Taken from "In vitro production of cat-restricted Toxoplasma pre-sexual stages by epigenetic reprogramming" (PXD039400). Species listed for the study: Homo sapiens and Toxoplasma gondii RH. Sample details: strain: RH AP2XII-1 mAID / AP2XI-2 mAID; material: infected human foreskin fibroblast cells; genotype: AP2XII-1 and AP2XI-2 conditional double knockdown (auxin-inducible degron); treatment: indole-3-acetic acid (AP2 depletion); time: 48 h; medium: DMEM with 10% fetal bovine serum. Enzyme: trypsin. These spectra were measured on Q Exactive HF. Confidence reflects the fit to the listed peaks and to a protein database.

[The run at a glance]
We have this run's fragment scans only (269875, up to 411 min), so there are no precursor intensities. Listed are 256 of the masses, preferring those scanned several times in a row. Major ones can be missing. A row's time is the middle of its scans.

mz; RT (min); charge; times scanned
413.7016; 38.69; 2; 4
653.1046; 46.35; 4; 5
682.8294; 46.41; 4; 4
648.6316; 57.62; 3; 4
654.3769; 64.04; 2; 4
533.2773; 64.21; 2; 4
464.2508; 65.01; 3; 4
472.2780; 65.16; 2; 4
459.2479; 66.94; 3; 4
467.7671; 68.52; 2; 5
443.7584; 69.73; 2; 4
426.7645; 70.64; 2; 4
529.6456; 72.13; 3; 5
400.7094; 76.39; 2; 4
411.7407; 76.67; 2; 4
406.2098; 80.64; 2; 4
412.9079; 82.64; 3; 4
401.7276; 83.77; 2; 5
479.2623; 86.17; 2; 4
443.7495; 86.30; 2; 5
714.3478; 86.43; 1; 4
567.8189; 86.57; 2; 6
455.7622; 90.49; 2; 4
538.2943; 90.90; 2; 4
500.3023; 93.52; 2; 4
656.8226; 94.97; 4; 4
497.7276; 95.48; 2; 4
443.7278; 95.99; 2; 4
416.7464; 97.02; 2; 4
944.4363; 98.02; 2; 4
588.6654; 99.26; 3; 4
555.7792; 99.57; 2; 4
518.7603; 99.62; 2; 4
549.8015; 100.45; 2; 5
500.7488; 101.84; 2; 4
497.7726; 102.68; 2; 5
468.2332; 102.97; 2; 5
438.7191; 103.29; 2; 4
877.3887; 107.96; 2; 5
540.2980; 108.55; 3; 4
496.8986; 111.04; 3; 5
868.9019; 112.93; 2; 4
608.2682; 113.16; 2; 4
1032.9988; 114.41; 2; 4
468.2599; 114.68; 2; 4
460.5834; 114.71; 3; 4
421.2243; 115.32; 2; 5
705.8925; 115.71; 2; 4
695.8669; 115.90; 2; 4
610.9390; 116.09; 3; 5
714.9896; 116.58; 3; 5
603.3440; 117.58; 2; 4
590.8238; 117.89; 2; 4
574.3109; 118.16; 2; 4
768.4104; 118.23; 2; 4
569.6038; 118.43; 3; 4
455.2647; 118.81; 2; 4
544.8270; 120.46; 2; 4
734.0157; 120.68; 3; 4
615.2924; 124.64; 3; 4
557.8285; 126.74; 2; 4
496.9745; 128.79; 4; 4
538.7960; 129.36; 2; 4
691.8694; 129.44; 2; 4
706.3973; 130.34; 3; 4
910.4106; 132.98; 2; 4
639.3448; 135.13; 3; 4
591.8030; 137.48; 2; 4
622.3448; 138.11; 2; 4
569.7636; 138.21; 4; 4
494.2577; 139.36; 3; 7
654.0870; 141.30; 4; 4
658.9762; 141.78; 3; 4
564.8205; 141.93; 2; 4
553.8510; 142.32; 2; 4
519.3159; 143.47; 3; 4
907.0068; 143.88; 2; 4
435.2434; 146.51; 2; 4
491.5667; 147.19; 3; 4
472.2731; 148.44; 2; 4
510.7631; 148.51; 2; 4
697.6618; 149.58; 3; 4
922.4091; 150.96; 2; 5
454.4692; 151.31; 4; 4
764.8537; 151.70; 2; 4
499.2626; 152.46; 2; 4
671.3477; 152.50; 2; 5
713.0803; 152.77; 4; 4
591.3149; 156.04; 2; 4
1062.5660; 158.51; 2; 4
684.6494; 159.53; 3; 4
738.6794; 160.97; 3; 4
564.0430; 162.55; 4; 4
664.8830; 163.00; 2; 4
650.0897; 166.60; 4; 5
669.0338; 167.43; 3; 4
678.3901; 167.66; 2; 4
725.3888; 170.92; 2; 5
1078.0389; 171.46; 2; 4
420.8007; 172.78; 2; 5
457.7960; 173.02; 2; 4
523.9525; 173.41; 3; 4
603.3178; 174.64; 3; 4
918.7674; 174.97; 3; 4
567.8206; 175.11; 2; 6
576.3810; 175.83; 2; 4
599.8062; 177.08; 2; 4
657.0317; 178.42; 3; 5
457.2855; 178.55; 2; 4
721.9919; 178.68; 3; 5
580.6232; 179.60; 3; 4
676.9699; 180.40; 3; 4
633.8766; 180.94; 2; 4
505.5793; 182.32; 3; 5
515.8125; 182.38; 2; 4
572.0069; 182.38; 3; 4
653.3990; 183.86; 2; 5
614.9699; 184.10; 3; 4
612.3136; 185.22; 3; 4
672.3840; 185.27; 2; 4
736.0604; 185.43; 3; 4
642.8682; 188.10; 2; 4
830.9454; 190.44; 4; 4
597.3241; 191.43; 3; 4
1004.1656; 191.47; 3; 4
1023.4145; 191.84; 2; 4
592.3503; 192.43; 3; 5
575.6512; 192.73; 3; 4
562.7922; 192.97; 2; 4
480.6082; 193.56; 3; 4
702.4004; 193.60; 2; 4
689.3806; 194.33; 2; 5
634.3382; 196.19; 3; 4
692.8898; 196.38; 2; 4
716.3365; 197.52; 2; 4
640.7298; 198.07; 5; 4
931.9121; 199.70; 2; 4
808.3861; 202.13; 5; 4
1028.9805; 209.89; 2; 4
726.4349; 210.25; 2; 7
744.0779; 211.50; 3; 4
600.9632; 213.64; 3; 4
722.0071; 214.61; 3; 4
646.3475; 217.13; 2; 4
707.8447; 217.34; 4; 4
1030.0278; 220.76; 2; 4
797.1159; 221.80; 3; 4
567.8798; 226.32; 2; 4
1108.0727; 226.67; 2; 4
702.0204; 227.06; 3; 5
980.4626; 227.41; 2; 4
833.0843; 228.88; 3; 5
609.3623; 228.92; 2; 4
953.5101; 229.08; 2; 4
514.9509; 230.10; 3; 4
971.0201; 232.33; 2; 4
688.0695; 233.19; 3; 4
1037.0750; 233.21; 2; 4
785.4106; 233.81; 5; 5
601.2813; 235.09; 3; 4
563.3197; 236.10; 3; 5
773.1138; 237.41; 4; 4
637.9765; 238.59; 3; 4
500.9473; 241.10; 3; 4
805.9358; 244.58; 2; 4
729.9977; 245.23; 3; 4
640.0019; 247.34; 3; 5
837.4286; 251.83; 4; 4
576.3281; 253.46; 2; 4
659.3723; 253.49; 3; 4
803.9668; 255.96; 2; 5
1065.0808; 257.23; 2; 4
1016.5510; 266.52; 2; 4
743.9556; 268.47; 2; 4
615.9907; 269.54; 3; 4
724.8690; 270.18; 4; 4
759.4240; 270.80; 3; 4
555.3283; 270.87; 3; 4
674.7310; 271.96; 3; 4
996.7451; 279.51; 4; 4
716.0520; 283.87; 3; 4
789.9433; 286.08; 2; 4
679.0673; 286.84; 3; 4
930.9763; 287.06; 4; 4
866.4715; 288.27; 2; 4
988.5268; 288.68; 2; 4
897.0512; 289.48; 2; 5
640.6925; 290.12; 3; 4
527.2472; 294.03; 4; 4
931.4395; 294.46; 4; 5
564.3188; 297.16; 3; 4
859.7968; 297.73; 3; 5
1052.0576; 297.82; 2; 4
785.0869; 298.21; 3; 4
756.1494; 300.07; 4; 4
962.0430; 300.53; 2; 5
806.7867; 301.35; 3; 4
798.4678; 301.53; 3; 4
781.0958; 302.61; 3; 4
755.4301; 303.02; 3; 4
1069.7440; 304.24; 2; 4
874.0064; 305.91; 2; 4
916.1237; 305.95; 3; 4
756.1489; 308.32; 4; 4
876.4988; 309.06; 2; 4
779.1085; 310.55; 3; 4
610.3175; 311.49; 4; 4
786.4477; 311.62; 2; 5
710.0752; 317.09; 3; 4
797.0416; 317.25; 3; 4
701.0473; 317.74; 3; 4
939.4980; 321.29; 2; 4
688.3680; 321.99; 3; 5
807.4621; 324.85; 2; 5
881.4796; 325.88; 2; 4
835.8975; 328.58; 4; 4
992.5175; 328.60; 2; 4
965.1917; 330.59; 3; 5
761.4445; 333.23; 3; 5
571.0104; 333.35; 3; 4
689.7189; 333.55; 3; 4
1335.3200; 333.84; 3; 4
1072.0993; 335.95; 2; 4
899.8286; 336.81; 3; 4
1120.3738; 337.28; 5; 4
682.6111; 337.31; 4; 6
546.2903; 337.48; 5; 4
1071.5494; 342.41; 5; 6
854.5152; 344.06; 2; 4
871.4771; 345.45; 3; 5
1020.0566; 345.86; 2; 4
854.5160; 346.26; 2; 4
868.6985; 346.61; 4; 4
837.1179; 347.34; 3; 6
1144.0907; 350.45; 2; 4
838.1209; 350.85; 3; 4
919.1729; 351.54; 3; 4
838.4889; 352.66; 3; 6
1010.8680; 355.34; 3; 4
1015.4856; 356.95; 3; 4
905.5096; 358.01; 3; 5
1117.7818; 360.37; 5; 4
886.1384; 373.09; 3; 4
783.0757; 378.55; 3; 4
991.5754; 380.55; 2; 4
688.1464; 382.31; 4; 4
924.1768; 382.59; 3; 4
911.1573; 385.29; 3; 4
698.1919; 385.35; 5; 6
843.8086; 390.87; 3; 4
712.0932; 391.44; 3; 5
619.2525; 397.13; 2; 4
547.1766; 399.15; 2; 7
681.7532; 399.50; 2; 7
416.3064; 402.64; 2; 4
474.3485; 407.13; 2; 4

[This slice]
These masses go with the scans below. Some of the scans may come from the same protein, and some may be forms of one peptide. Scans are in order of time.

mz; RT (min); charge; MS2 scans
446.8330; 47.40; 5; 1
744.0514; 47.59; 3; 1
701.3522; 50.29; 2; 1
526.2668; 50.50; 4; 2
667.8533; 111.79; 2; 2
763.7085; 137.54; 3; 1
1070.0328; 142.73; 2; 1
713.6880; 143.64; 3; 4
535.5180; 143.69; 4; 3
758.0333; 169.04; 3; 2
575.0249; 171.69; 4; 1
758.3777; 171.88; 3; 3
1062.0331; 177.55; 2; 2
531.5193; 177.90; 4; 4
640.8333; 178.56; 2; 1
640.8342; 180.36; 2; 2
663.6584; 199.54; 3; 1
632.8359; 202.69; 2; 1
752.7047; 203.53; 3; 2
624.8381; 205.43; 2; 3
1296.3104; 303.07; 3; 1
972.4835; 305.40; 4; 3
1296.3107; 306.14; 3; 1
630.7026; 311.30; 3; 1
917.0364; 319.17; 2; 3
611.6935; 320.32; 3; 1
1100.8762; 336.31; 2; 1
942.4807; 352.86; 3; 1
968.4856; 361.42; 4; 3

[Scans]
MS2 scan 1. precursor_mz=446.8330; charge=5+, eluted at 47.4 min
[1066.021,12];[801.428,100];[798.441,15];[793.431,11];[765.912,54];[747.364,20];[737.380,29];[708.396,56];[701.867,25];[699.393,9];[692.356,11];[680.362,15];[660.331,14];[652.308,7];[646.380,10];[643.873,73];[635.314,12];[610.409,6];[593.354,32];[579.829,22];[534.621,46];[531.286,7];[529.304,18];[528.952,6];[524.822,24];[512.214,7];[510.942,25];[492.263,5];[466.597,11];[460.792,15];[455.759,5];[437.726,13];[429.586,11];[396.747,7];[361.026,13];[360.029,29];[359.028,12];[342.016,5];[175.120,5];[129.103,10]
Assignments:
mz,ion
610.409,y5
460.792,y8^2
524.822,y9^2
593.354,y10^2
643.873,y11^2
429.586,y11^3
708.396,y12^2
765.912,y13^2
510.942,y13^3
801.428,y14^2
534.621,y14^3
129.103,y1-H2O
699.393,y12-H2O^2
512.214,b7-H2O
Interpretation: GTADGAGVADETHQGPRPPLRK
Probability correct: 90%
From: Polymorphic pseudokinase ROP5 (ROP5, F2YGR7, Toxoplasma gondii)

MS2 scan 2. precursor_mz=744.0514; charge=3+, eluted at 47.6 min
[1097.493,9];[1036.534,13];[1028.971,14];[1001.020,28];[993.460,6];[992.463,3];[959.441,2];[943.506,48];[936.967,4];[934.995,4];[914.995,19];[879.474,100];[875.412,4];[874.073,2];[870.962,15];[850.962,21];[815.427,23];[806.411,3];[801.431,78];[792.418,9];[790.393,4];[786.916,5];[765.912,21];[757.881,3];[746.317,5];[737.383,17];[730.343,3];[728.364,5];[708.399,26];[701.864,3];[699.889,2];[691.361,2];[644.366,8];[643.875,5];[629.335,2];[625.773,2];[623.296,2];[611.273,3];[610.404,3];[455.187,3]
The same neutral mass as scan 1, in a different charge state and at about the same time. Recurring here: that scan's y5, y11^2, y12^2, y13^2 and y14^2.
Assignments:
mz,ion
610.404,y5
643.875,y11^2
708.399,y12^2
765.912,y13^2
801.431,y14^2
850.962,y15^2
879.474,y16^2
914.995,y17^2
943.506,y18^2
1001.020,y19^2
1036.534,y20^2
691.361,y20^3
699.889,y12-NH3^2
792.418,y14-H2O^2
870.962,y16-NH3^2
934.995,y18-NH3^2
455.187,b6-H2O
Interpretation: GTADGAGVADETHQGPRPPLRK
Probability correct: 99%
From: Polymorphic pseudokinase ROP5 (ROP5, F2YGR7, Toxoplasma gondii)

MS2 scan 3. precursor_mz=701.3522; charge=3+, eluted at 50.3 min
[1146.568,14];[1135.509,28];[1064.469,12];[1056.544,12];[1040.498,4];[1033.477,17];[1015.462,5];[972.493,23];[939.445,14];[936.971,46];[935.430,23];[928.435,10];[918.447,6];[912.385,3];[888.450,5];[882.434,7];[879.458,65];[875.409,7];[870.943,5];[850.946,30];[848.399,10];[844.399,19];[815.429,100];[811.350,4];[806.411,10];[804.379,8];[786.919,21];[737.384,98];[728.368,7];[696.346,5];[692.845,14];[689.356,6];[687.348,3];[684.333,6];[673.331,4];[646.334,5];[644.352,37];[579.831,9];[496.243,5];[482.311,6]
Compared with scan 1, the neutral mass is about 128.09 Da lighter. Moved by the same mass, divided by the ion's charge: that scan's y5 to 482.311 (y4 here), y11^2 to 579.831 (y10^2 here), y12^2 to 644.352 (y11^2 here), y14^2 to 737.384 (y13^2 here).
Assignments:
mz,ion
482.311,y4
579.831,y10^2
644.352,y11^2
737.384,y13^2
786.919,y14^2
815.429,y15^2
850.946,y16^2
879.458,y17^2
936.971,y18^2
972.493,y19^2
870.943,y17-NH3^2
Interpretation: GTADGAGVADETHQGPRPPLR
Probability correct: 99%
From: Polymorphic pseudokinase ROP5 (ROP5, F2YGR7, Toxoplasma gondii)
Likely interfering peptide: YTAESSDTLC[+57.0215]PR (2+), giving y5 646.334, y7 848.399, y8 935.430, y9 1064.469, y10 1135.509

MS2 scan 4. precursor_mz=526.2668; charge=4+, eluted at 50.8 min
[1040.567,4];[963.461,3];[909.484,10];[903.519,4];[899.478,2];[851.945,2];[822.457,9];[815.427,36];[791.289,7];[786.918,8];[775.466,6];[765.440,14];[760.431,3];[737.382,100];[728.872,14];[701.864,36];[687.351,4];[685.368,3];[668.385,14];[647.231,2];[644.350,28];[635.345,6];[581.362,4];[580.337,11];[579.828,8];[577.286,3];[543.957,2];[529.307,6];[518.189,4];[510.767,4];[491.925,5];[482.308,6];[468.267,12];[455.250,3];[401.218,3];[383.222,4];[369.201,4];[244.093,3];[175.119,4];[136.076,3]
The same neutral mass as scan 3, at another charge and at about the same time. Recurring here: scan 3's y4, y10^2, y11^2, y13^2, y14^2 and y15^2.
Assignments:
mz,ion
175.119,y1
482.308,y4
529.307,y9^2
579.828,y10^2
644.350,y11^2
701.864,y12^2
737.382,y13^2
491.925,y13^3
786.918,y14^2
815.427,y15^2
543.957,y15^3
775.466,y7-NH3
903.519,y8-NH3
635.345,y11-H2O^2
728.872,y13-NH3^2
244.093,internal ADG
Interpretation: GTADGAGVADETHQGPRPPLR
Probability correct: 90%
From: Polymorphic pseudokinase ROP5 (ROP5, F2YGR7, Toxoplasma gondii)

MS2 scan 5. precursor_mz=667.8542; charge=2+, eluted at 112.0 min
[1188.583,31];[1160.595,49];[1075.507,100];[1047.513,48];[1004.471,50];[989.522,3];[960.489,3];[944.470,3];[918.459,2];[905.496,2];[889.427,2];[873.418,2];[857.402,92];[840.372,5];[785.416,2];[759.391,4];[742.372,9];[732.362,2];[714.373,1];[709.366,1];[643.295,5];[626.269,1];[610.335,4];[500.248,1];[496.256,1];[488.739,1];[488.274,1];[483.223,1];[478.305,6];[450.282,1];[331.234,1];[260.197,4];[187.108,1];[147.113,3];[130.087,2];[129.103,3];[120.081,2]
Assignments:
mz,ion
147.113,y1
260.197,y2
331.234,y3
478.305,y4
610.335,y10^2
500.248,b4
742.372,b6
857.402,b7
1004.471,b8
1075.507,b9
1188.583,b10
129.103,y1-H2O
130.087,y1-NH3
483.223,b4-NH3
840.372,b7-NH3
187.108,a2
1047.513,a9
1160.595,a10
120.081,Imm-F
Interpretation: DVERLEDFALK
Probability correct: 99%
From: Polymorphic pseudokinase ROP5 (ROP5, F2YGR7, Toxoplasma gondii)

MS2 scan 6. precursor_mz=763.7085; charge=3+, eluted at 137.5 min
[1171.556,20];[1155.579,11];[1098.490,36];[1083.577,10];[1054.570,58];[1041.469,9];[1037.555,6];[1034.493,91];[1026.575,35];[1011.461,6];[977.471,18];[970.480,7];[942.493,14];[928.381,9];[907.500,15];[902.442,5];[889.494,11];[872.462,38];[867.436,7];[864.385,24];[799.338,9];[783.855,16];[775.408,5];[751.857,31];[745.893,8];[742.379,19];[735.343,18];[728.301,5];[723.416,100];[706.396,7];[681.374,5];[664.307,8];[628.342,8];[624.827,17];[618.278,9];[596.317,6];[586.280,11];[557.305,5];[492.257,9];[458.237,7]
Assignments:
mz,ion
728.301,y6
799.338,y7
928.381,y8
1041.469,y9
1098.490,y10
618.278,y11^2
783.855,y14^2
723.416,b6
907.500,b8
1054.570,b9
596.317,b10^2
624.827,b11^2
681.374,b12^2
745.893,b13^2
867.436,b16^2
492.257,y4-CH4SO
664.307,y6-CH4SO
735.343,y7-CH4SO
864.385,y8-CH4SO
977.471,y9-CH4SO
1034.493,y10-CH4SO
1171.556,y11-CH4SO
586.280,y11-CH4SO^2
751.857,y14-CH4SO^2
706.396,b6-NH3
889.494,b8-H2O
902.442,b17-NH3^2
1026.575,a9
742.379,prec-CH4SO^3
Interpretation: QRPLLDPSFHGLEAGDSFM[+15.9949]R
Probability correct: 90%
From: Polymorphic pseudokinase ROP5 (ROP5, F2YGR7, Toxoplasma gondii)

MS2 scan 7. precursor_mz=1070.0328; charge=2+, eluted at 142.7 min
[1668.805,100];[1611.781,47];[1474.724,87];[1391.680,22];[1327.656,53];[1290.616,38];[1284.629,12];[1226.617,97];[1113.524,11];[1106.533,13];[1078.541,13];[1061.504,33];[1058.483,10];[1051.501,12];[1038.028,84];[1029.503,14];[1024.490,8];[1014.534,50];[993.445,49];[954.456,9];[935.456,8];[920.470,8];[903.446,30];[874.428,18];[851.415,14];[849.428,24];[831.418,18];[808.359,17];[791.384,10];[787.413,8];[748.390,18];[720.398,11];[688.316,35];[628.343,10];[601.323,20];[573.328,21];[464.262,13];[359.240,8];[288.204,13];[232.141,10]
Assignments:
mz,ion
232.141,y2
851.415,y7
1078.541,y9
1290.616,y11
1391.680,y12
935.456,y16^2
464.262,b5
601.323,b6
748.390,b7
849.428,b8
1061.504,b10
954.456,b17^2
787.413,y7-CH4SO
1014.534,y9-CH4SO
1226.617,y11-CH4SO
903.446,y16-CH4SO^2
831.418,b8-H2O
573.328,a6
720.398,a7
1038.028,prec-CH4SO^2
Interpretation: GLVHGHFTPDNLFIM[+15.9949]PDGR
Probability correct: 90%
From: Polymorphic pseudokinase ROP5 (ROP5, F2YGR7, Toxoplasma gondii)

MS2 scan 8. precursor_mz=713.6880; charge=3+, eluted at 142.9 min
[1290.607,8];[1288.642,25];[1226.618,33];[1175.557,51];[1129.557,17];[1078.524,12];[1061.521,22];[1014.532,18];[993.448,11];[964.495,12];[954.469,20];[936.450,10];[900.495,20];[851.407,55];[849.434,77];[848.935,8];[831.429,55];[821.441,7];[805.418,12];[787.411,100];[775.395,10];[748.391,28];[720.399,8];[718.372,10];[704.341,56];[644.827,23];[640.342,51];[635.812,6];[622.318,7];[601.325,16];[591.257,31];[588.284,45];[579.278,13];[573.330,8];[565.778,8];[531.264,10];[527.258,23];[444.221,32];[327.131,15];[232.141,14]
Same neutral mass as scan 7, at another charge and at about the same time. Recurring here: that scan's b7, b8, b10, b17^2, y2, y7, y9 and y11.
Assignments:
mz,ion
232.141,y2
444.221,y4
591.257,y5
704.341,y6
851.407,y7
964.495,y8
1078.524,y9
1290.607,y11
601.325,b6
748.391,b7
849.434,b8
1061.521,b10
531.264,b10^2
1175.557,b11
588.284,b11^2
1288.642,b12
644.827,b12^2
718.372,b13^2
954.469,b17^2
527.258,y5-CH4SO
640.342,y6-CH4SO
787.411,y7-CH4SO
900.495,y8-CH4SO
1226.618,y11-CH4SO
831.429,b8-H2O
579.278,b11-H2O^2
635.812,b12-H2O^2
573.330,a6
720.399,a7
821.441,a8
327.131,internal PDN
Interpretation: GLVHGHFTPDNLFIM[+15.9949]PDGR
Probability correct: 99%
From: Polymorphic pseudokinase ROP5 (ROP5, F2YGR7, Toxoplasma gondii)

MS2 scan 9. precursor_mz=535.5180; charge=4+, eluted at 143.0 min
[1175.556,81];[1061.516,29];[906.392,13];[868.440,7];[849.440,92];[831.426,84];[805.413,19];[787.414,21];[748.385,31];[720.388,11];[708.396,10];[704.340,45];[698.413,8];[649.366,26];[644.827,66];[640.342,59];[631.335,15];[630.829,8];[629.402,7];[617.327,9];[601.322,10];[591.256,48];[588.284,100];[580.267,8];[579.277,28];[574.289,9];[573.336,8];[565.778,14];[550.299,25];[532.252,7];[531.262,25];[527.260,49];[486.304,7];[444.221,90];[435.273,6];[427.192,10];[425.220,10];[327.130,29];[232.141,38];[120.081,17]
The same neutral mass as scan 8, in a different charge state and at about the same time. The peaks in common include scan 8's b10^2, b11, b11^2, b12^2, y2, y4, y5 and y6.
Assignments:
mz,ion
232.141,y2
444.221,y4
591.256,y5
704.340,y6
601.322,b6
748.385,b7
849.440,b8
425.220,b8^2
1061.516,b10
531.262,b10^2
1175.556,b11
588.284,b11^2
644.827,b12^2
427.192,y4-NH3
527.260,y5-CH4SO
640.342,y6-CH4SO
787.414,y7-CH4SO
831.426,b8-H2O
579.277,b11-H2O^2
327.130,internal PDN
120.081,Imm-F
Interpretation: GLVHGHFTPDNLFIM[+15.9949]PDGR
Probability correct: 99%
From: Polymorphic pseudokinase ROP5 (ROP5, F2YGR7, Toxoplasma gondii)

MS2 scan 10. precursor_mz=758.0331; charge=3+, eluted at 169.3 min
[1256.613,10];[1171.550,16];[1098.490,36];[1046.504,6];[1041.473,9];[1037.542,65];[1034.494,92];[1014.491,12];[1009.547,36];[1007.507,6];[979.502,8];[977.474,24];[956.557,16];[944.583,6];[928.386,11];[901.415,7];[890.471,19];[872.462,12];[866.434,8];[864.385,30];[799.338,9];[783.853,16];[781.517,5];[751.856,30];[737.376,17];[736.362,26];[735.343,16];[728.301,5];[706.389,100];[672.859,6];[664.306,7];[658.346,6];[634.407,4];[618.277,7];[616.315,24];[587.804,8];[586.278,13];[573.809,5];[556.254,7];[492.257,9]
Compared with scan 6, this peptide measures about 17.03 Da lighter. Recurring here: that scan's y6, y7, y8, y9, y10, y11^2 and y14^2. Moved by the same mass, divided by the ion's charge: scan 6's b6 to 706.389, b8 to 890.471, b9 to 1037.542, b10^2 to 587.804, b11^2 to 616.315.
Assignments:
mz,ion
556.254,y4
728.301,y6
799.338,y7
928.386,y8
1041.473,y9
1098.490,y10
618.277,y11^2
783.853,y14^2
706.389,b6
890.471,b8
1037.542,b9
587.804,b10^2
616.315,b11^2
672.859,b12^2
737.376,b13^2
492.257,y4-CH4SO
664.306,y6-CH4SO
735.343,y7-CH4SO
864.385,y8-CH4SO
977.474,y9-CH4SO
1034.494,y10-CH4SO
1171.550,y11-CH4SO
586.278,y11-CH4SO^2
751.856,y14-CH4SO^2
872.462,b8-H2O
1009.547,a9
Interpretation: [-17.0265]-QRPLLDPSFHGLEAGDSFM[+15.9949]R
Probability correct: 90%
From: Polymorphic pseudokinase ROP5 (ROP5, F2YGR7, Toxoplasma gondii)

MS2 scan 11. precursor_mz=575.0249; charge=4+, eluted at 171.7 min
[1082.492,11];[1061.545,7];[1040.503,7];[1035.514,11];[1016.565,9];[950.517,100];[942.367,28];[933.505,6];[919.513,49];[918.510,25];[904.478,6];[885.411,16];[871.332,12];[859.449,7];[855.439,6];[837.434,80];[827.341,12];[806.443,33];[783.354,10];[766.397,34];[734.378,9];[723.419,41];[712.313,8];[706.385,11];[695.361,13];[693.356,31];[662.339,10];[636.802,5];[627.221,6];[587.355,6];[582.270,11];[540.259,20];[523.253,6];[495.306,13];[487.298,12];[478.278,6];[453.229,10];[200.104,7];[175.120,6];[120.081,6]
Assignments:
mz,ion
175.120,y1
453.229,y3
540.259,y4
712.313,y6
783.354,y7
1082.492,y10
495.306,b4
636.802,b11^2
693.356,b12^2
478.278,b4-NH3
120.081,Imm-F
Interpretation: QRPLLDPSFHGLEAGDSFMR with an aluminium ion in place of three protons (+23.958 Da) (unlocalised)
Probability correct: 40%
Alternative assignments: something else (confidence 60%)
From: Polymorphic pseudokinase ROP5 (ROP5, F2YGR7, Toxoplasma gondii), if the peptide is right

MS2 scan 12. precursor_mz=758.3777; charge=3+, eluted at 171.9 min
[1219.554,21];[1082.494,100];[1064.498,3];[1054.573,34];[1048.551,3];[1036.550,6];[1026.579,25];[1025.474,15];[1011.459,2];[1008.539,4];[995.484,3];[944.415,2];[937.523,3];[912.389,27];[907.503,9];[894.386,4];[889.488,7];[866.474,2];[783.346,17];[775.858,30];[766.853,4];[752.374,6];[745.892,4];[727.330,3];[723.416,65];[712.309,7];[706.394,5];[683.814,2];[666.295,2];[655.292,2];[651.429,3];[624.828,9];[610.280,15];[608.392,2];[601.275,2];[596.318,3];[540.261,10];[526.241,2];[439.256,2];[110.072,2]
Relative to scan 6, the neutral mass is about 15.99 Da lighter. The peaks in common include scan 6's b6, b8, b9, b10^2, b11^2 and b13^2. Shifted by that mass: that scan's y6 to 712.309, y7 to 783.346, y8 to 912.389, y9 to 1025.474, y10 to 1082.494.
Assignments:
mz,ion
540.261,y4
655.292,y5
712.309,y6
783.346,y7
912.389,y8
1025.474,y9
1082.494,y10
1219.554,y11
610.280,y11^2
683.814,y12^2
727.330,y13^2
775.858,y14^2
608.392,b5
723.416,b6
907.503,b8
1054.573,b9
596.318,b10^2
624.828,b11^2
745.892,b13^2
894.386,y8-H2O
601.275,y11-H2O^2
766.853,y14-H2O^2
706.394,b6-NH3
889.488,b8-H2O
1036.550,b9-H2O
1026.579,a9
752.374,prec-H2O^3
439.256,internal PLLD
526.241,internal PSFHG
110.072,Imm-H
Interpretation: QRPLLDPSFHGLEAGDSFMR
Probability correct: 98%
From: Polymorphic pseudokinase ROP5 (ROP5, F2YGR7, Toxoplasma gondii)

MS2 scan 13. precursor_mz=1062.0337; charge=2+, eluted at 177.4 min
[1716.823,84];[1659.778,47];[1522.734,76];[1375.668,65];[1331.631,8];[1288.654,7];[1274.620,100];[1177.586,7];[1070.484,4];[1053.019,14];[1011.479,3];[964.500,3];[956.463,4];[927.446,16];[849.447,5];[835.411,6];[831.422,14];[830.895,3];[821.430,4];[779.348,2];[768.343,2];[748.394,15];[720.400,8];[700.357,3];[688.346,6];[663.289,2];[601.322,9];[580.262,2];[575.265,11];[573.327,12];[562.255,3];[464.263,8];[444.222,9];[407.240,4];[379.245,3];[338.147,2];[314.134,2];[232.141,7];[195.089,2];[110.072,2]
Relative to scan 8, the neutral mass is about 15.99 Da lighter. Recurring here: scan 8's b6, b7, b8, b12, y2 and y4. Shifted by that mass: scan 8's y5 to 575.265, y6 to 688.346, y7 to 835.411, y11 to 1274.620.
Assignments:
mz,ion
232.141,y2
444.222,y4
575.265,y5
688.346,y6
835.411,y7
1177.586,y10
1274.620,y11
1375.668,y12
1522.734,y13
1659.778,y14
1716.823,y15
927.446,y16^2
407.240,b4
464.263,b5
601.322,b6
748.394,b7
849.447,b8
1288.654,b12
831.422,b8-H2O
379.245,a4
573.327,a6
720.400,a7
1053.019,prec-H2O^2
195.089,internal HG
314.134,internal TPD
110.072,Imm-H
Interpretation: GLVHGHFTPDNLFIMPDGR
Probability correct: 99%
From: Polymorphic pseudokinase ROP5 (ROP5, F2YGR7, Toxoplasma gondii)

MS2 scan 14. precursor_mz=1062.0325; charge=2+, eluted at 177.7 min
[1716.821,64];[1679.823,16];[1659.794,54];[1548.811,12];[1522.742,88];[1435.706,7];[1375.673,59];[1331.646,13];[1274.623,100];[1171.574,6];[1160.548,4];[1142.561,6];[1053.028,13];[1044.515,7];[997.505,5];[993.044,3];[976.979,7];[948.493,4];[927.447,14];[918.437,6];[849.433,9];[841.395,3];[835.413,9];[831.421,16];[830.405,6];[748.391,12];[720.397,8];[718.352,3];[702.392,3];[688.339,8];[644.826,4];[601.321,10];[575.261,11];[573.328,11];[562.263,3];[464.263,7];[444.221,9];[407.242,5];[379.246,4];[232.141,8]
Same precursor as scan 13 and at about the same time. Shared peaks include that scan's y6, y7, y11, y12, y13, y14, y15 and y16^2.
Assignments:
mz,ion
232.141,y2
444.221,y4
575.261,y5
688.339,y6
835.413,y7
948.493,y8
1274.623,y11
1375.673,y12
1522.742,y13
1659.794,y14
830.405,y14^2
1716.821,y15
927.447,y16^2
976.979,y17^2
407.242,b4
464.263,b5
601.321,b6
748.391,b7
849.433,b8
644.826,b12^2
1435.706,b13
718.352,b13^2
1548.811,b14
1679.823,b15
1160.548,y10-NH3
918.437,y16-H2O^2
831.421,b8-H2O
379.246,a4
573.328,a6
720.397,a7
1053.028,prec-H2O^2
Interpretation: GLVHGHFTPDNLFIMPDGR
Probability correct: 99%
From: Polymorphic pseudokinase ROP5 (ROP5, F2YGR7, Toxoplasma gondii)

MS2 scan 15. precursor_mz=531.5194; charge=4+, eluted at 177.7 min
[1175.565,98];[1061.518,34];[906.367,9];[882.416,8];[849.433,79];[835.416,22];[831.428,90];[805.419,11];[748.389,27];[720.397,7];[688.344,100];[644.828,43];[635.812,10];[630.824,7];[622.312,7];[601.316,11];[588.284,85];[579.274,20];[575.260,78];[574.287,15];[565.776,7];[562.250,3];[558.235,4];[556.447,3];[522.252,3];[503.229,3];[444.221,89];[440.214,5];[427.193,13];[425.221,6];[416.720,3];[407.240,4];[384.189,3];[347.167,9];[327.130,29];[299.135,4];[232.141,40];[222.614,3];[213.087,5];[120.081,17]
Same neutral mass as scan 14, in a different charge state and at about the same time. Shared peaks include that scan's b7, b8, b12^2, y2, y4, y5, y6 and y7.
Assignments:
mz,ion
232.141,y2
347.167,y3
444.221,y4
222.614,y4^2
575.260,y5
688.344,y6
835.416,y7
407.240,b4
601.316,b6
748.389,b7
849.433,b8
425.221,b8^2
1061.518,b10
1175.565,b11
588.284,b11^2
644.828,b12^2
427.193,y4-NH3
558.235,y5-NH3
831.428,b8-H2O
522.252,b10-H2O^2
579.274,b11-H2O^2
720.397,a7
213.087,internal PD
327.130,internal PDN
440.214,internal PDNL
120.081,Imm-F
Interpretation: GLVHGHFTPDNLFIMPDGR
Probability correct: 99%
From: Polymorphic pseudokinase ROP5 (ROP5, F2YGR7, Toxoplasma gondii)

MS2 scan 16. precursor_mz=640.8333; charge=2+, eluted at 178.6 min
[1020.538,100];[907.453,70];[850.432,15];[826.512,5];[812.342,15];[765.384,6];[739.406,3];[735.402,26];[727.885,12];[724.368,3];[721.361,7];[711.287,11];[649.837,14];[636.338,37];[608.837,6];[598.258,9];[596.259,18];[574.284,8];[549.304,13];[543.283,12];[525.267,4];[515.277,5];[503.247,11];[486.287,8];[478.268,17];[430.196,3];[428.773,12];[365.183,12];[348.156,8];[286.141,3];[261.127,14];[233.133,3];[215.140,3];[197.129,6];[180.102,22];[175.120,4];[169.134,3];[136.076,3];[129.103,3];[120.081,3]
Assignments:
mz,ion
365.183,y2
478.268,y3
549.304,y4
636.338,y5
735.402,y6
850.432,y7
907.453,y8
1020.538,y9
261.127,b2
129.103,y1-H2O
348.156,y2-NH3
197.129,b2-CH4SO
233.133,a2
608.837,prec-CH4SO^2
286.141,internal LGD
Interpretation: LM[+15.9949]LGDVSALW[+31.9898]K
Probability correct: 90%
From: Polymorphic pseudokinase ROP5 (ROP5, F2YGR7, Toxoplasma gondii)

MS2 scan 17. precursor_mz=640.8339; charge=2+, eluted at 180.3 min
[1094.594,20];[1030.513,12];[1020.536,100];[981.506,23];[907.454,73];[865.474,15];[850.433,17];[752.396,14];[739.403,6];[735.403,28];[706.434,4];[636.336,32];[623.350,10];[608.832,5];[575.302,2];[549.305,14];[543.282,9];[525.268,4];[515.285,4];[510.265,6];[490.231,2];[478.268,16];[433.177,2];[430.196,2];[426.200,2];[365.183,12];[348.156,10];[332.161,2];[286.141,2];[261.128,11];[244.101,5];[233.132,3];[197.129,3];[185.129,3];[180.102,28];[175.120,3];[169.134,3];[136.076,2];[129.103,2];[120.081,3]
Same precursor as scan 16, but 2 min later. Shared peaks include that scan's y2, y3, y4, y5, y6, y7, y8 and y9.
Assignments:
mz,ion
365.183,y2
478.268,y3
549.305,y4
636.336,y5
735.403,y6
850.433,y7
907.454,y8
1020.536,y9
261.128,b2
129.103,y1-H2O
348.156,y2-NH3
197.129,b2-CH4SO
739.403,b8-CH4SO
233.132,a2
608.832,prec-CH4SO^2
185.129,internal AL
286.141,internal LGD
332.161,internal LW[+31.9898]
433.177,internal M[+15.9949]LGD
490.231,internal SALW[+31.9898]
Interpretation: LM[+15.9949]LGDVSALW[+31.9898]K
Probability correct: 90%
From: Polymorphic pseudokinase ROP5 (ROP5, F2YGR7, Toxoplasma gondii)

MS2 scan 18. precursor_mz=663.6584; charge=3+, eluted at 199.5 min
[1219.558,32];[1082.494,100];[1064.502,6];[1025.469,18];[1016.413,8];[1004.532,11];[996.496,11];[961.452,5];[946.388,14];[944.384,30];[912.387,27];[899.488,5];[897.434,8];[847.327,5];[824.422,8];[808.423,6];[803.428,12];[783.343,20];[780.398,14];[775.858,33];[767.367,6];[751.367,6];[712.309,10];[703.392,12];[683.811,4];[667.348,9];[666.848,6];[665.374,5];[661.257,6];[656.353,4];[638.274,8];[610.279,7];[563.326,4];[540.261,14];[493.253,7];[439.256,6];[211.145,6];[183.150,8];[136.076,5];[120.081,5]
Compared with scan 12, this peptide measures about 284.16 Da lighter. Shared peaks include that scan's y7, y8, y9, y10, y11, y11^2, y12^2 and y14^2. Moved by the same mass: scan 12's b6 to 439.256 (b4 here).
Assignments:
mz,ion
540.261,y4
712.309,y6
783.343,y7
912.387,y8
1025.469,y9
1082.494,y10
1219.558,y11
610.279,y11^2
683.811,y12^2
775.858,y14^2
211.145,b2
439.256,b4
183.150,a2
120.081,Imm-F
Interpretation: PLLDPSFHGLEAGDSFMR
Probability correct: 99%
From: Polymorphic pseudokinase ROP5 (ROP5, F2YGR7, Toxoplasma gondii)

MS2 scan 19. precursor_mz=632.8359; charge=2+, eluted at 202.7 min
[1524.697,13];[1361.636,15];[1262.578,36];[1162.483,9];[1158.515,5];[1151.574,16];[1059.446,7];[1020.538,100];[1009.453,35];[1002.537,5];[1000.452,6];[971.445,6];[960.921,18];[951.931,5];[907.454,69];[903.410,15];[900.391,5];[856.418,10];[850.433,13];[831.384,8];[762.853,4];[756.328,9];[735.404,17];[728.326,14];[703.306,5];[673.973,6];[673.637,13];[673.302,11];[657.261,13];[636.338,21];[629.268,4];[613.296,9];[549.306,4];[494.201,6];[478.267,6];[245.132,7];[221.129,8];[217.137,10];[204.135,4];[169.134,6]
Against scan 16, the neutral mass is about 15.99 Da lighter. Recurring here: scan 16's y3, y4, y5, y6, y7, y8 and y9. Shifted by that mass: that scan's b2 to 245.132.
Assignments:
mz,ion
478.267,y3
549.306,y4
636.338,y5
735.404,y6
850.433,y7
907.454,y8
1020.538,y9
1151.574,y10
245.132,b2
217.137,a2
Interpretation: LMLGDVSALW[+31.9898]K
Probability correct: 90%
From: Polymorphic pseudokinase ROP5 (ROP5, F2YGR7, Toxoplasma gondii)

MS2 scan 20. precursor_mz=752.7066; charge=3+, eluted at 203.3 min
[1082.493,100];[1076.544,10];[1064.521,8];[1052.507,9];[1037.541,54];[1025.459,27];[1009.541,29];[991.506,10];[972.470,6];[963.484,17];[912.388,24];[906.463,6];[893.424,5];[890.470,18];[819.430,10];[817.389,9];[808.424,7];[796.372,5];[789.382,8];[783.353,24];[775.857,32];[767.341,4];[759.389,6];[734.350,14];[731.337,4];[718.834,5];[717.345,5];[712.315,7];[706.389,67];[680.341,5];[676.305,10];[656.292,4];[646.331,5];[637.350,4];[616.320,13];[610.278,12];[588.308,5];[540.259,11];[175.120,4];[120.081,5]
Compared with scan 10, the neutral mass is about 15.98 Da lighter. The peaks in common include that scan's b6, b8, b9 and b11^2. Moved by the same mass, divided by the ion's charge: that scan's y6 to 712.315, y7 to 783.353, y8 to 912.388, y10 to 1082.493, y11^2 to 610.278.
Assignments:
mz,ion
175.120,y1
540.259,y4
712.315,y6
783.353,y7
912.388,y8
1025.459,y9
1082.493,y10
610.278,y11^2
775.857,y14^2
706.389,b6
890.470,b8
1037.541,b9
616.320,b11^2
767.341,y14-NH3^2
1064.521,y19-NH3^2
893.424,b17-H2O^2
1009.541,a9
120.081,Imm-F
Interpretation: [-17.0265]-QRPLLDPSFHGLEAGDSFMR
Probability correct: 90%
From: Polymorphic pseudokinase ROP5 (ROP5, F2YGR7, Toxoplasma gondii)

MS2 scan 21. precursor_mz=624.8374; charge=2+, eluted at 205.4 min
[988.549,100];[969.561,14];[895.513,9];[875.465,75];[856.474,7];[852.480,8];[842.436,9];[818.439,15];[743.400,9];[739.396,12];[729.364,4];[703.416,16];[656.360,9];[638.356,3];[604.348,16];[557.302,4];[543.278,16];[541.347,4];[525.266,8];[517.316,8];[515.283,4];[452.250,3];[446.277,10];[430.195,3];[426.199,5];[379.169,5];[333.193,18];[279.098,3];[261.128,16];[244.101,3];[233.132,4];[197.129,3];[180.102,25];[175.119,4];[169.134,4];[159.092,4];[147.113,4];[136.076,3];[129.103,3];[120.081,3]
Relative to scan 16, the neutral mass is about 31.99 Da lighter. Recurring here: scan 16's b2. Shifted by that mass: scan 16's y2 to 333.193, y3 to 446.277, y4 to 517.316, y5 to 604.348, y6 to 703.416.
Assignments:
mz,ion
147.113,y1
333.193,y2
446.277,y3
517.316,y4
604.348,y5
703.416,y6
818.439,y7
875.465,y8
988.549,y9
261.128,b2
129.103,y1-H2O
197.129,b2-CH4SO
739.396,b8-CH4SO
852.480,b9-CH4SO
233.132,a2
159.092,Imm-W
Interpretation: LM[+15.9949]LGDVSALWK
Probability correct: 99%
From: Polymorphic pseudokinase ROP5 (ROP5, F2YGR7, Toxoplasma gondii)

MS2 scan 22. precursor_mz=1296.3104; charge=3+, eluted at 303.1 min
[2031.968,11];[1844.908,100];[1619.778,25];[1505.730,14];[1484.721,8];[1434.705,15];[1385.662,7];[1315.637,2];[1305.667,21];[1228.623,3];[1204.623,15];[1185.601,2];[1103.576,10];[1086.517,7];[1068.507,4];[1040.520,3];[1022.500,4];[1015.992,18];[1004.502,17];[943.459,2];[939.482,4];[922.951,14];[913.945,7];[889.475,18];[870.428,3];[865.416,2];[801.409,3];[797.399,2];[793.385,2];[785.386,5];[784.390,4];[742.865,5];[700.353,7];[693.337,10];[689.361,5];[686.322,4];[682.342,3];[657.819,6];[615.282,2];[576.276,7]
Assignments:
mz,ion
576.276,y5
689.361,y6
889.475,y8
1004.502,y9
1103.576,y10
1204.623,y11
1305.667,y12
1434.705,y13
1505.730,y14
1619.778,y15
1844.908,y17
922.951,y17^2
1015.992,y18^2
700.353,b6
797.399,b7
939.482,b9
1086.517,b10
1185.601,b11
657.819,b12^2
1385.662,b13
693.337,b13^2
1484.721,b14
742.865,b14^2
793.385,b15^2
865.416,y16-H2O^2
913.945,y17-H2O^2
682.342,b6-H2O
1068.507,b10-H2O
784.390,b15-H2O^2
870.428,b17-H2O^2
615.282,internal PAAM[+15.9949]VE
Interpretation: EEALKEPAAM[+15.9949]VEAVTATVWPQNAETTVDSLLSQGER
Probability correct: 99%
From: Polymorphic pseudokinase ROP5 (ROP5, F2YGR7, Toxoplasma gondii)

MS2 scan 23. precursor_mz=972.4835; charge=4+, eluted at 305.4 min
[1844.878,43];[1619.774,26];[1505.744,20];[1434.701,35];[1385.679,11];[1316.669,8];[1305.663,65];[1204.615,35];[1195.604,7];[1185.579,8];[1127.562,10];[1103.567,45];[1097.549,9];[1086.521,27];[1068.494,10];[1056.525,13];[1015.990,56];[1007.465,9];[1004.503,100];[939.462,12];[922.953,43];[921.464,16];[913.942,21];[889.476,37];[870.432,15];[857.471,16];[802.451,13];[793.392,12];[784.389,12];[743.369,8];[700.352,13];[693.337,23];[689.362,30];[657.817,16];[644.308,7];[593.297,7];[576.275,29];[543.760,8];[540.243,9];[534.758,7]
Same neutral mass as scan 22, in a different charge state, but 2 min later. The peaks in common include that scan's y11, y12, y13, y14, y15, y17, y17^2 and y18^2.
Assignments:
mz,ion
576.275,y5
689.362,y6
802.451,y7
889.476,y8
1004.503,y9
1103.567,y10
1204.615,y11
1305.663,y12
1434.701,y13
1505.744,y14
1619.774,y15
1844.878,y17
922.953,y17^2
1015.990,y18^2
700.352,b6
939.462,b9
1086.521,b10
543.760,b10^2
1185.579,b11
593.297,b11^2
657.817,b12^2
1385.679,b13
693.337,b13^2
793.392,b15^2
913.942,y17-H2O^2
1007.465,y18-NH3^2
1056.525,y19-H2O^2
921.464,b9-H2O
1068.494,b10-H2O
534.758,b10-H2O^2
784.389,b15-H2O^2
870.432,b17-H2O^2
540.243,internal PQNAE
Interpretation: EEALKEPAAM[+15.9949]VEAVTATVWPQNAETTVDSLLSQGER
Probability correct: 99%
From: Polymorphic pseudokinase ROP5 (ROP5, F2YGR7, Toxoplasma gondii)

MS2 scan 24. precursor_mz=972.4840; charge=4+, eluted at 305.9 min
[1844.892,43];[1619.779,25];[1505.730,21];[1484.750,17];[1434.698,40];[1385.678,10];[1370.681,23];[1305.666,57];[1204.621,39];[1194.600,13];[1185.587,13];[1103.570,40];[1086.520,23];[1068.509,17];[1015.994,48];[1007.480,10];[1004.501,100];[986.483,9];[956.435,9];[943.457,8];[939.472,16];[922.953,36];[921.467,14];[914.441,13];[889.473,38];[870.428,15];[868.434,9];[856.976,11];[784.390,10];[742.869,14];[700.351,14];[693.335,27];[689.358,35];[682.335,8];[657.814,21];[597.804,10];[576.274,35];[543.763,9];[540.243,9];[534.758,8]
Same precursor as scan 23. Shared peaks include that scan's y11, y12, y13, y14, y15, y17, y17^2 and y18^2.
Assignments:
mz,ion
576.274,y5
689.358,y6
889.473,y8
1004.501,y9
1103.570,y10
1204.621,y11
1305.666,y12
1434.698,y13
1505.730,y14
1619.779,y15
1844.892,y17
922.953,y17^2
1015.994,y18^2
700.351,b6
868.434,b8
939.472,b9
1086.520,b10
543.763,b10^2
1185.587,b11
657.814,b12^2
1385.678,b13
693.335,b13^2
1484.750,b14
742.869,b14^2
986.483,y9-H2O
914.441,y17-NH3^2
1007.480,y18-NH3^2
682.335,b6-H2O
921.467,b9-H2O
1068.509,b10-H2O
534.758,b10-H2O^2
784.390,b15-H2O^2
870.428,b17-H2O^2
540.243,internal PQNAE
Interpretation: EEALKEPAAM[+15.9949]VEAVTATVWPQNAETTVDSLLSQGER
Probability correct: 99%
From: Polymorphic pseudokinase ROP5 (ROP5, F2YGR7, Toxoplasma gondii)

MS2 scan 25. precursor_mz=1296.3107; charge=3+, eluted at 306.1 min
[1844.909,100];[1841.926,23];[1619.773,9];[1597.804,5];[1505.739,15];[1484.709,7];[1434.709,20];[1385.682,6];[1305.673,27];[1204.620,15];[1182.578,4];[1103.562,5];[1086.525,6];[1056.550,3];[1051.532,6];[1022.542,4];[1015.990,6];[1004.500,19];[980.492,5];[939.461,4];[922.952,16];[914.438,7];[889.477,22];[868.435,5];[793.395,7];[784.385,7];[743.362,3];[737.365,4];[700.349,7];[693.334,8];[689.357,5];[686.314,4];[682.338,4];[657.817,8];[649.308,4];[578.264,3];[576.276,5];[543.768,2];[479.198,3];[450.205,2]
Same precursor as scan 22, but 3 min later. Recurring here: scan 22's y11, y12, y13, y14, y15, y17, y17^2 and y18^2.
Assignments:
mz,ion
576.276,y5
689.357,y6
889.477,y8
1004.500,y9
1103.562,y10
1204.620,y11
1305.673,y12
1434.709,y13
1505.739,y14
1619.773,y15
1844.909,y17
922.952,y17^2
1015.990,y18^2
700.349,b6
868.435,b8
939.461,b9
1086.525,b10
543.768,b10^2
657.817,b12^2
1385.682,b13
693.334,b13^2
1484.709,b14
793.395,b15^2
914.438,y17-NH3^2
682.338,b6-H2O
649.308,b12-NH3^2
784.385,b15-H2O^2
1182.578,b22-H2O^2
Interpretation: EEALKEPAAM[+15.9949]VEAVTATVWPQNAETTVDSLLSQGER
Probability correct: 99%
From: Polymorphic pseudokinase ROP5 (ROP5, F2YGR7, Toxoplasma gondii)

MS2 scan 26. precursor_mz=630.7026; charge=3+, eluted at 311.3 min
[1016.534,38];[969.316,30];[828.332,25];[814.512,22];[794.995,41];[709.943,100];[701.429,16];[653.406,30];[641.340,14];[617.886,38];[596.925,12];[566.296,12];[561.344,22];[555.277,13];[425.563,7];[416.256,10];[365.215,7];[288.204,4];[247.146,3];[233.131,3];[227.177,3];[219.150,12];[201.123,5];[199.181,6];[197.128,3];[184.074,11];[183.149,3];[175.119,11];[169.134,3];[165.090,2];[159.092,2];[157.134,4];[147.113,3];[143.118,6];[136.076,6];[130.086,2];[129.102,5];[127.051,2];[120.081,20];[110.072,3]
Assignments:
mz,ion
175.119,y1
288.204,y2
701.429,y6
814.512,y7
561.344,y9^2
617.886,y10^2
653.406,y11^2
709.943,y12^2
794.995,y14^2
199.181,internal IL-CO
227.177,internal IL
110.072,Imm-H
Interpretation: GDEGILALH[+57.0215]ILTAQLIR
Probability correct: 75%
Alternative assignments: something else (confidence 25%)
From: Polymorphic pseudokinase ROP5 (ROP5, F2YGR7, Toxoplasma gondii), if the peptide is right

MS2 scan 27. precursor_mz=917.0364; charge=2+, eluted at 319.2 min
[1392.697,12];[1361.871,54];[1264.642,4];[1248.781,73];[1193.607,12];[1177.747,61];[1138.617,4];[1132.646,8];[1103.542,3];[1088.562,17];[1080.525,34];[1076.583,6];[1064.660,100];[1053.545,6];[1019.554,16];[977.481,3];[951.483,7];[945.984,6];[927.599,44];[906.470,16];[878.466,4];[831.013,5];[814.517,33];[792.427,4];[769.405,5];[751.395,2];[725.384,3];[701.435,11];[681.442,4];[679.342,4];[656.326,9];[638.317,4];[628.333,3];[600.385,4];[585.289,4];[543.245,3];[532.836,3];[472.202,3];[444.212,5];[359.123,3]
Assignments:
mz,ion
600.385,y5
701.435,y6
814.517,y7
927.599,y8
1064.660,y9
532.836,y9^2
1177.747,y10
1248.781,y11
1361.871,y12
681.442,y12^2
831.013,y15^2
359.123,b4
472.202,b5
585.289,b6
656.326,b7
769.405,b8
906.470,b9
1019.554,b10
1132.646,b11
638.317,b7-H2O
751.395,b8-H2O
444.212,a5
628.333,a7
Interpretation: GDEGILALHILTAQLIR
Probability correct: 99%
From: Polymorphic pseudokinase ROP5 (ROP5, F2YGR7, Toxoplasma gondii)

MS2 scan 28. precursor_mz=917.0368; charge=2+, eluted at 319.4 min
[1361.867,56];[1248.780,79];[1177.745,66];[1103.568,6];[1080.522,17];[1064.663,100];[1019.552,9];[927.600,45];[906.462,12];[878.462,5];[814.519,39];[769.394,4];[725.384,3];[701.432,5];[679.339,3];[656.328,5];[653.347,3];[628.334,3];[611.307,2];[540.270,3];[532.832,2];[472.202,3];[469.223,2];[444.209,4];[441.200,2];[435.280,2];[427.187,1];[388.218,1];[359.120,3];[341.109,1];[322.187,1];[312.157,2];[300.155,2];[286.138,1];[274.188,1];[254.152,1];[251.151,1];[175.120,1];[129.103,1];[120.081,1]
The same precursor as scan 27 and at about the same time. Recurring here: that scan's y6, y7, y8, y9, y9^2, y10, y11 and y12.
Assignments:
mz,ion
175.120,y1
701.432,y6
814.519,y7
927.600,y8
1064.663,y9
532.832,y9^2
1177.745,y10
1248.780,y11
1361.867,y12
359.120,b4
472.202,b5
656.328,b7
906.462,b9
1019.552,b10
341.109,b4-H2O
444.209,a5
628.334,a7
251.151,internal LH
300.155,internal EGI
322.187,internal ALH
Interpretation: GDEGILALHILTAQLIR
Probability correct: 99%
From: Polymorphic pseudokinase ROP5 (ROP5, F2YGR7, Toxoplasma gondii)

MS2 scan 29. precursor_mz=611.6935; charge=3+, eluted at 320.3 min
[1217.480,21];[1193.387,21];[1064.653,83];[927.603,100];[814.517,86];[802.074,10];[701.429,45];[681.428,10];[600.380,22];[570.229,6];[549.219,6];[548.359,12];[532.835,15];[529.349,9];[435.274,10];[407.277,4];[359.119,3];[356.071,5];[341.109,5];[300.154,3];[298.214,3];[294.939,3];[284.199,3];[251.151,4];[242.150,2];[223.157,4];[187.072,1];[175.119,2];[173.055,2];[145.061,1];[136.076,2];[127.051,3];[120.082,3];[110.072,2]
The same neutral mass as scan 28, in a different charge state. The peaks in common include scan 28's b4, y1, y6, y7, y8, y9 and y9^2.
Assignments:
mz,ion
175.119,y1
529.349,y4
600.380,y5
701.429,y6
814.517,y7
927.603,y8
1064.653,y9
532.835,y9^2
681.428,y12^2
173.055,b2
359.119,b4
341.109,b4-H2O
145.061,a2
187.072,internal EG
223.157,internal LH-CO
242.150,internal QL
251.151,internal LH
284.199,internal GIL
298.214,internal ILA
300.154,internal EGI
435.274,internal LALH
110.072,Imm-H
Interpretation: GDEGILALHILTAQLIR
Probability correct: 99%
From: Polymorphic pseudokinase ROP5 (ROP5, F2YGR7, Toxoplasma gondii)

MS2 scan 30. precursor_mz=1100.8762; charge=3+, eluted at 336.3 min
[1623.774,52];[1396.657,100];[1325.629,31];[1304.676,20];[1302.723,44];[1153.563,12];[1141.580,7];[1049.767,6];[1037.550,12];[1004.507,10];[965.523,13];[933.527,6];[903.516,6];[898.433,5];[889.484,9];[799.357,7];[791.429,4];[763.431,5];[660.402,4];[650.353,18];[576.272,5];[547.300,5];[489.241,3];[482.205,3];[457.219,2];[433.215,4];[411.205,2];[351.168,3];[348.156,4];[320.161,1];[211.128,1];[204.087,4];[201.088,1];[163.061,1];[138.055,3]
Compared with scan 23, this peptide measures about 586.30 Da lighter. Shared peaks include scan 23's y5, y8 and y9.
Assignments:
mz,ion
489.241,y4
576.272,y5
889.484,y8
1004.507,y9
799.357,b8
898.433,b9
351.168,b4-H2O
482.205,b5-H2O
1153.563,b12-H2O
Interpretation: EPAAMVEAVTATVWPQNAETTVDSLLSQGER
Probability correct: 60%
Alternative assignments: something else (confidence 40%)
From: Polymorphic pseudokinase ROP5 (ROP5, F2YGR7, Toxoplasma gondii), if the peptide is right

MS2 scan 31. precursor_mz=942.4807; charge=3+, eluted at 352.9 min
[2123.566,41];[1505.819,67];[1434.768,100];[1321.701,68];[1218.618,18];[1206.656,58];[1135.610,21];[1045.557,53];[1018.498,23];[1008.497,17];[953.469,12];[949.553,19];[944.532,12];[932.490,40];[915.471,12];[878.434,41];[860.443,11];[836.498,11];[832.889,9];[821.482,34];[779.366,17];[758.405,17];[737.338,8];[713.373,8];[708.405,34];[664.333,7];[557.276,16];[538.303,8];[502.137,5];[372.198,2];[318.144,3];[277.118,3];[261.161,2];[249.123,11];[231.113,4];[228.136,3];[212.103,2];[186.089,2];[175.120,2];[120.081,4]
Assignments:
mz,ion
175.120,y1
538.303,y4
708.405,y6
821.482,y7
949.553,y8
1135.610,y9
1206.656,y10
1321.701,y11
1434.768,y12
1505.819,y13
1218.618,y22^2
277.118,b2
372.198,b3-H2O
557.276,b5-H2O
249.123,a2
186.089,internal NA
228.136,internal LN
261.161,internal FL
120.081,Imm-F
Interpretation: EFLNASTATFTHALDAWQLGLSIYR
Probability correct: 99%
From: Polymorphic pseudokinase ROP5 (ROP5, F2YGR7, Toxoplasma gondii) (or a close relative)

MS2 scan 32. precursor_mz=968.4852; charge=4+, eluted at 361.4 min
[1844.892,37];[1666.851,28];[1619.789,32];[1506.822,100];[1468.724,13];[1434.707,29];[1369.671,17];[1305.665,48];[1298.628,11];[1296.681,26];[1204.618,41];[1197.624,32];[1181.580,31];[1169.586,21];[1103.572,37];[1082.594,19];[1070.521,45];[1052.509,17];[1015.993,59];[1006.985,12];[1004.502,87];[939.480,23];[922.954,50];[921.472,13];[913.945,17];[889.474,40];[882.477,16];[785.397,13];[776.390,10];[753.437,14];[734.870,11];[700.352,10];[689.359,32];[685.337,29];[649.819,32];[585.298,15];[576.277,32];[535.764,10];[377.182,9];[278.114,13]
Relative to scan 23, the neutral mass is about 15.99 Da lighter. Recurring here: that scan's y10, y11, y12, y13, y15, y17, y17^2 and y18^2. Shifted by that mass, divided by the ion's charge: that scan's b10 to 1070.521, b10^2 to 535.764, b11 to 1169.586, b11^2 to 585.298, b12^2 to 649.819.
Assignments:
mz,ion
576.277,y5
689.359,y6
889.474,y8
1004.502,y9
1103.572,y10
1204.618,y11
1305.665,y12
1434.707,y13
1619.789,y15
1844.892,y17
922.954,y17^2
1015.993,y18^2
700.352,b6
939.480,b9
1070.521,b10
535.764,b10^2
1169.586,b11
585.298,b11^2
1298.628,b12
649.819,b12^2
1369.671,b13
685.337,b13^2
1468.724,b14
734.870,b14^2
785.397,b15^2
913.945,y17-H2O^2
1006.985,y18-H2O^2
921.472,b9-H2O
1052.509,b10-H2O
776.390,b15-H2O^2
Interpretation: EEALKEPAAMVEAVTATVWPQNAETTVDSLLSQGER
Probability correct: 99%
From: Polymorphic pseudokinase ROP5 (ROP5, F2YGR7, Toxoplasma gondii)

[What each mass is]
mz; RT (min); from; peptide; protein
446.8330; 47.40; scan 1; GTADGAGVADETHQGPRPPLRK; ROP5
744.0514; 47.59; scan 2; GTADGAGVADETHQGPRPPLRK; ROP5
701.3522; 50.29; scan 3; GTADGAGVADETHQGPRPPLR; ROP5
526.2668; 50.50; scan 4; GTADGAGVADETHQGPRPPLR; ROP5
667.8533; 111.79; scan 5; DVERLEDFALK; ROP5
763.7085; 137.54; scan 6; QRPLLDPSFHGLEAGDSFM[+15.9949]R; ROP5
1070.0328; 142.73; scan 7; GLVHGHFTPDNLFIM[+15.9949]PDGR; ROP5
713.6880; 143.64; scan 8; GLVHGHFTPDNLFIM[+15.9949]PDGR; ROP5
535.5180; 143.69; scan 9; GLVHGHFTPDNLFIM[+15.9949]PDGR; ROP5
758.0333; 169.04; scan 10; [-17.0265]-QRPLLDPSFHGLEAGDSFM[+15.9949]R; ROP5
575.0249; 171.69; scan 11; QRPLLDPSFHGLEAGDSFMR with an aluminium ion in place of three protons (+23.958 Da); the site is not settled (only a guess); ROP5, if the peptide is right
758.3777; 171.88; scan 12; QRPLLDPSFHGLEAGDSFMR; ROP5
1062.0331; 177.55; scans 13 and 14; GLVHGHFTPDNLFIMPDGR; ROP5
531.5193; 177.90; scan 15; GLVHGHFTPDNLFIMPDGR; ROP5
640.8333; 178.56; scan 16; LM[+15.9949]LGDVSALW[+31.9898]K; ROP5
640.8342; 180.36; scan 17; LM[+15.9949]LGDVSALW[+31.9898]K; ROP5
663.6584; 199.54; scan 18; PLLDPSFHGLEAGDSFMR; ROP5
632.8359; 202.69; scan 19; LMLGDVSALW[+31.9898]K; ROP5
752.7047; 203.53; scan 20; [-17.0265]-QRPLLDPSFHGLEAGDSFMR; ROP5
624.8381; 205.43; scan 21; LM[+15.9949]LGDVSALWK; ROP5
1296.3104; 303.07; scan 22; EEALKEPAAM[+15.9949]VEAVTATVWPQNAETTVDSLLSQGER; ROP5
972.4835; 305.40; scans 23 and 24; EEALKEPAAM[+15.9949]VEAVTATVWPQNAETTVDSLLSQGER; ROP5
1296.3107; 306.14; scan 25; EEALKEPAAM[+15.9949]VEAVTATVWPQNAETTVDSLLSQGER; ROP5
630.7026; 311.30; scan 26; GDEGILALH[+57.0215]ILTAQLIR (uncertain); ROP5, if the peptide is right
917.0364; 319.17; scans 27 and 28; GDEGILALHILTAQLIR; ROP5
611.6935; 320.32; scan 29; GDEGILALHILTAQLIR; ROP5
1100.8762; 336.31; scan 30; EPAAMVEAVTATVWPQNAETTVDSLLSQGER (uncertain); ROP5, if the peptide is right
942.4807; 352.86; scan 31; EFLNASTATFTHALDAWQLGLSIYR; ROP5 (or a close relative)
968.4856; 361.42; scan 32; EEALKEPAAMVEAVTATVWPQNAETTVDSLLSQGER; ROP5

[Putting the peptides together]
- Scans 1, 2, 3, 4, 5, 6, 7, 8, 9, 10, 12, 13, 14, 15, 16, 17, 18, 19, 20, 21, 22, 23, 24, 25, 27, 28, 29, 31 and 32: 10 peptides of Polymorphic pseudokinase ROP5 (ROP5, F2YGR7, Toxoplasma gondii). These scans cover residues 106-127, 163-182, 197-232, 253-263, 359-375, 384-413 and 431-455 of its 549 residues. 1 of the peptides could also come from a close relative. Scans 11, 26 and 30 may belong here too.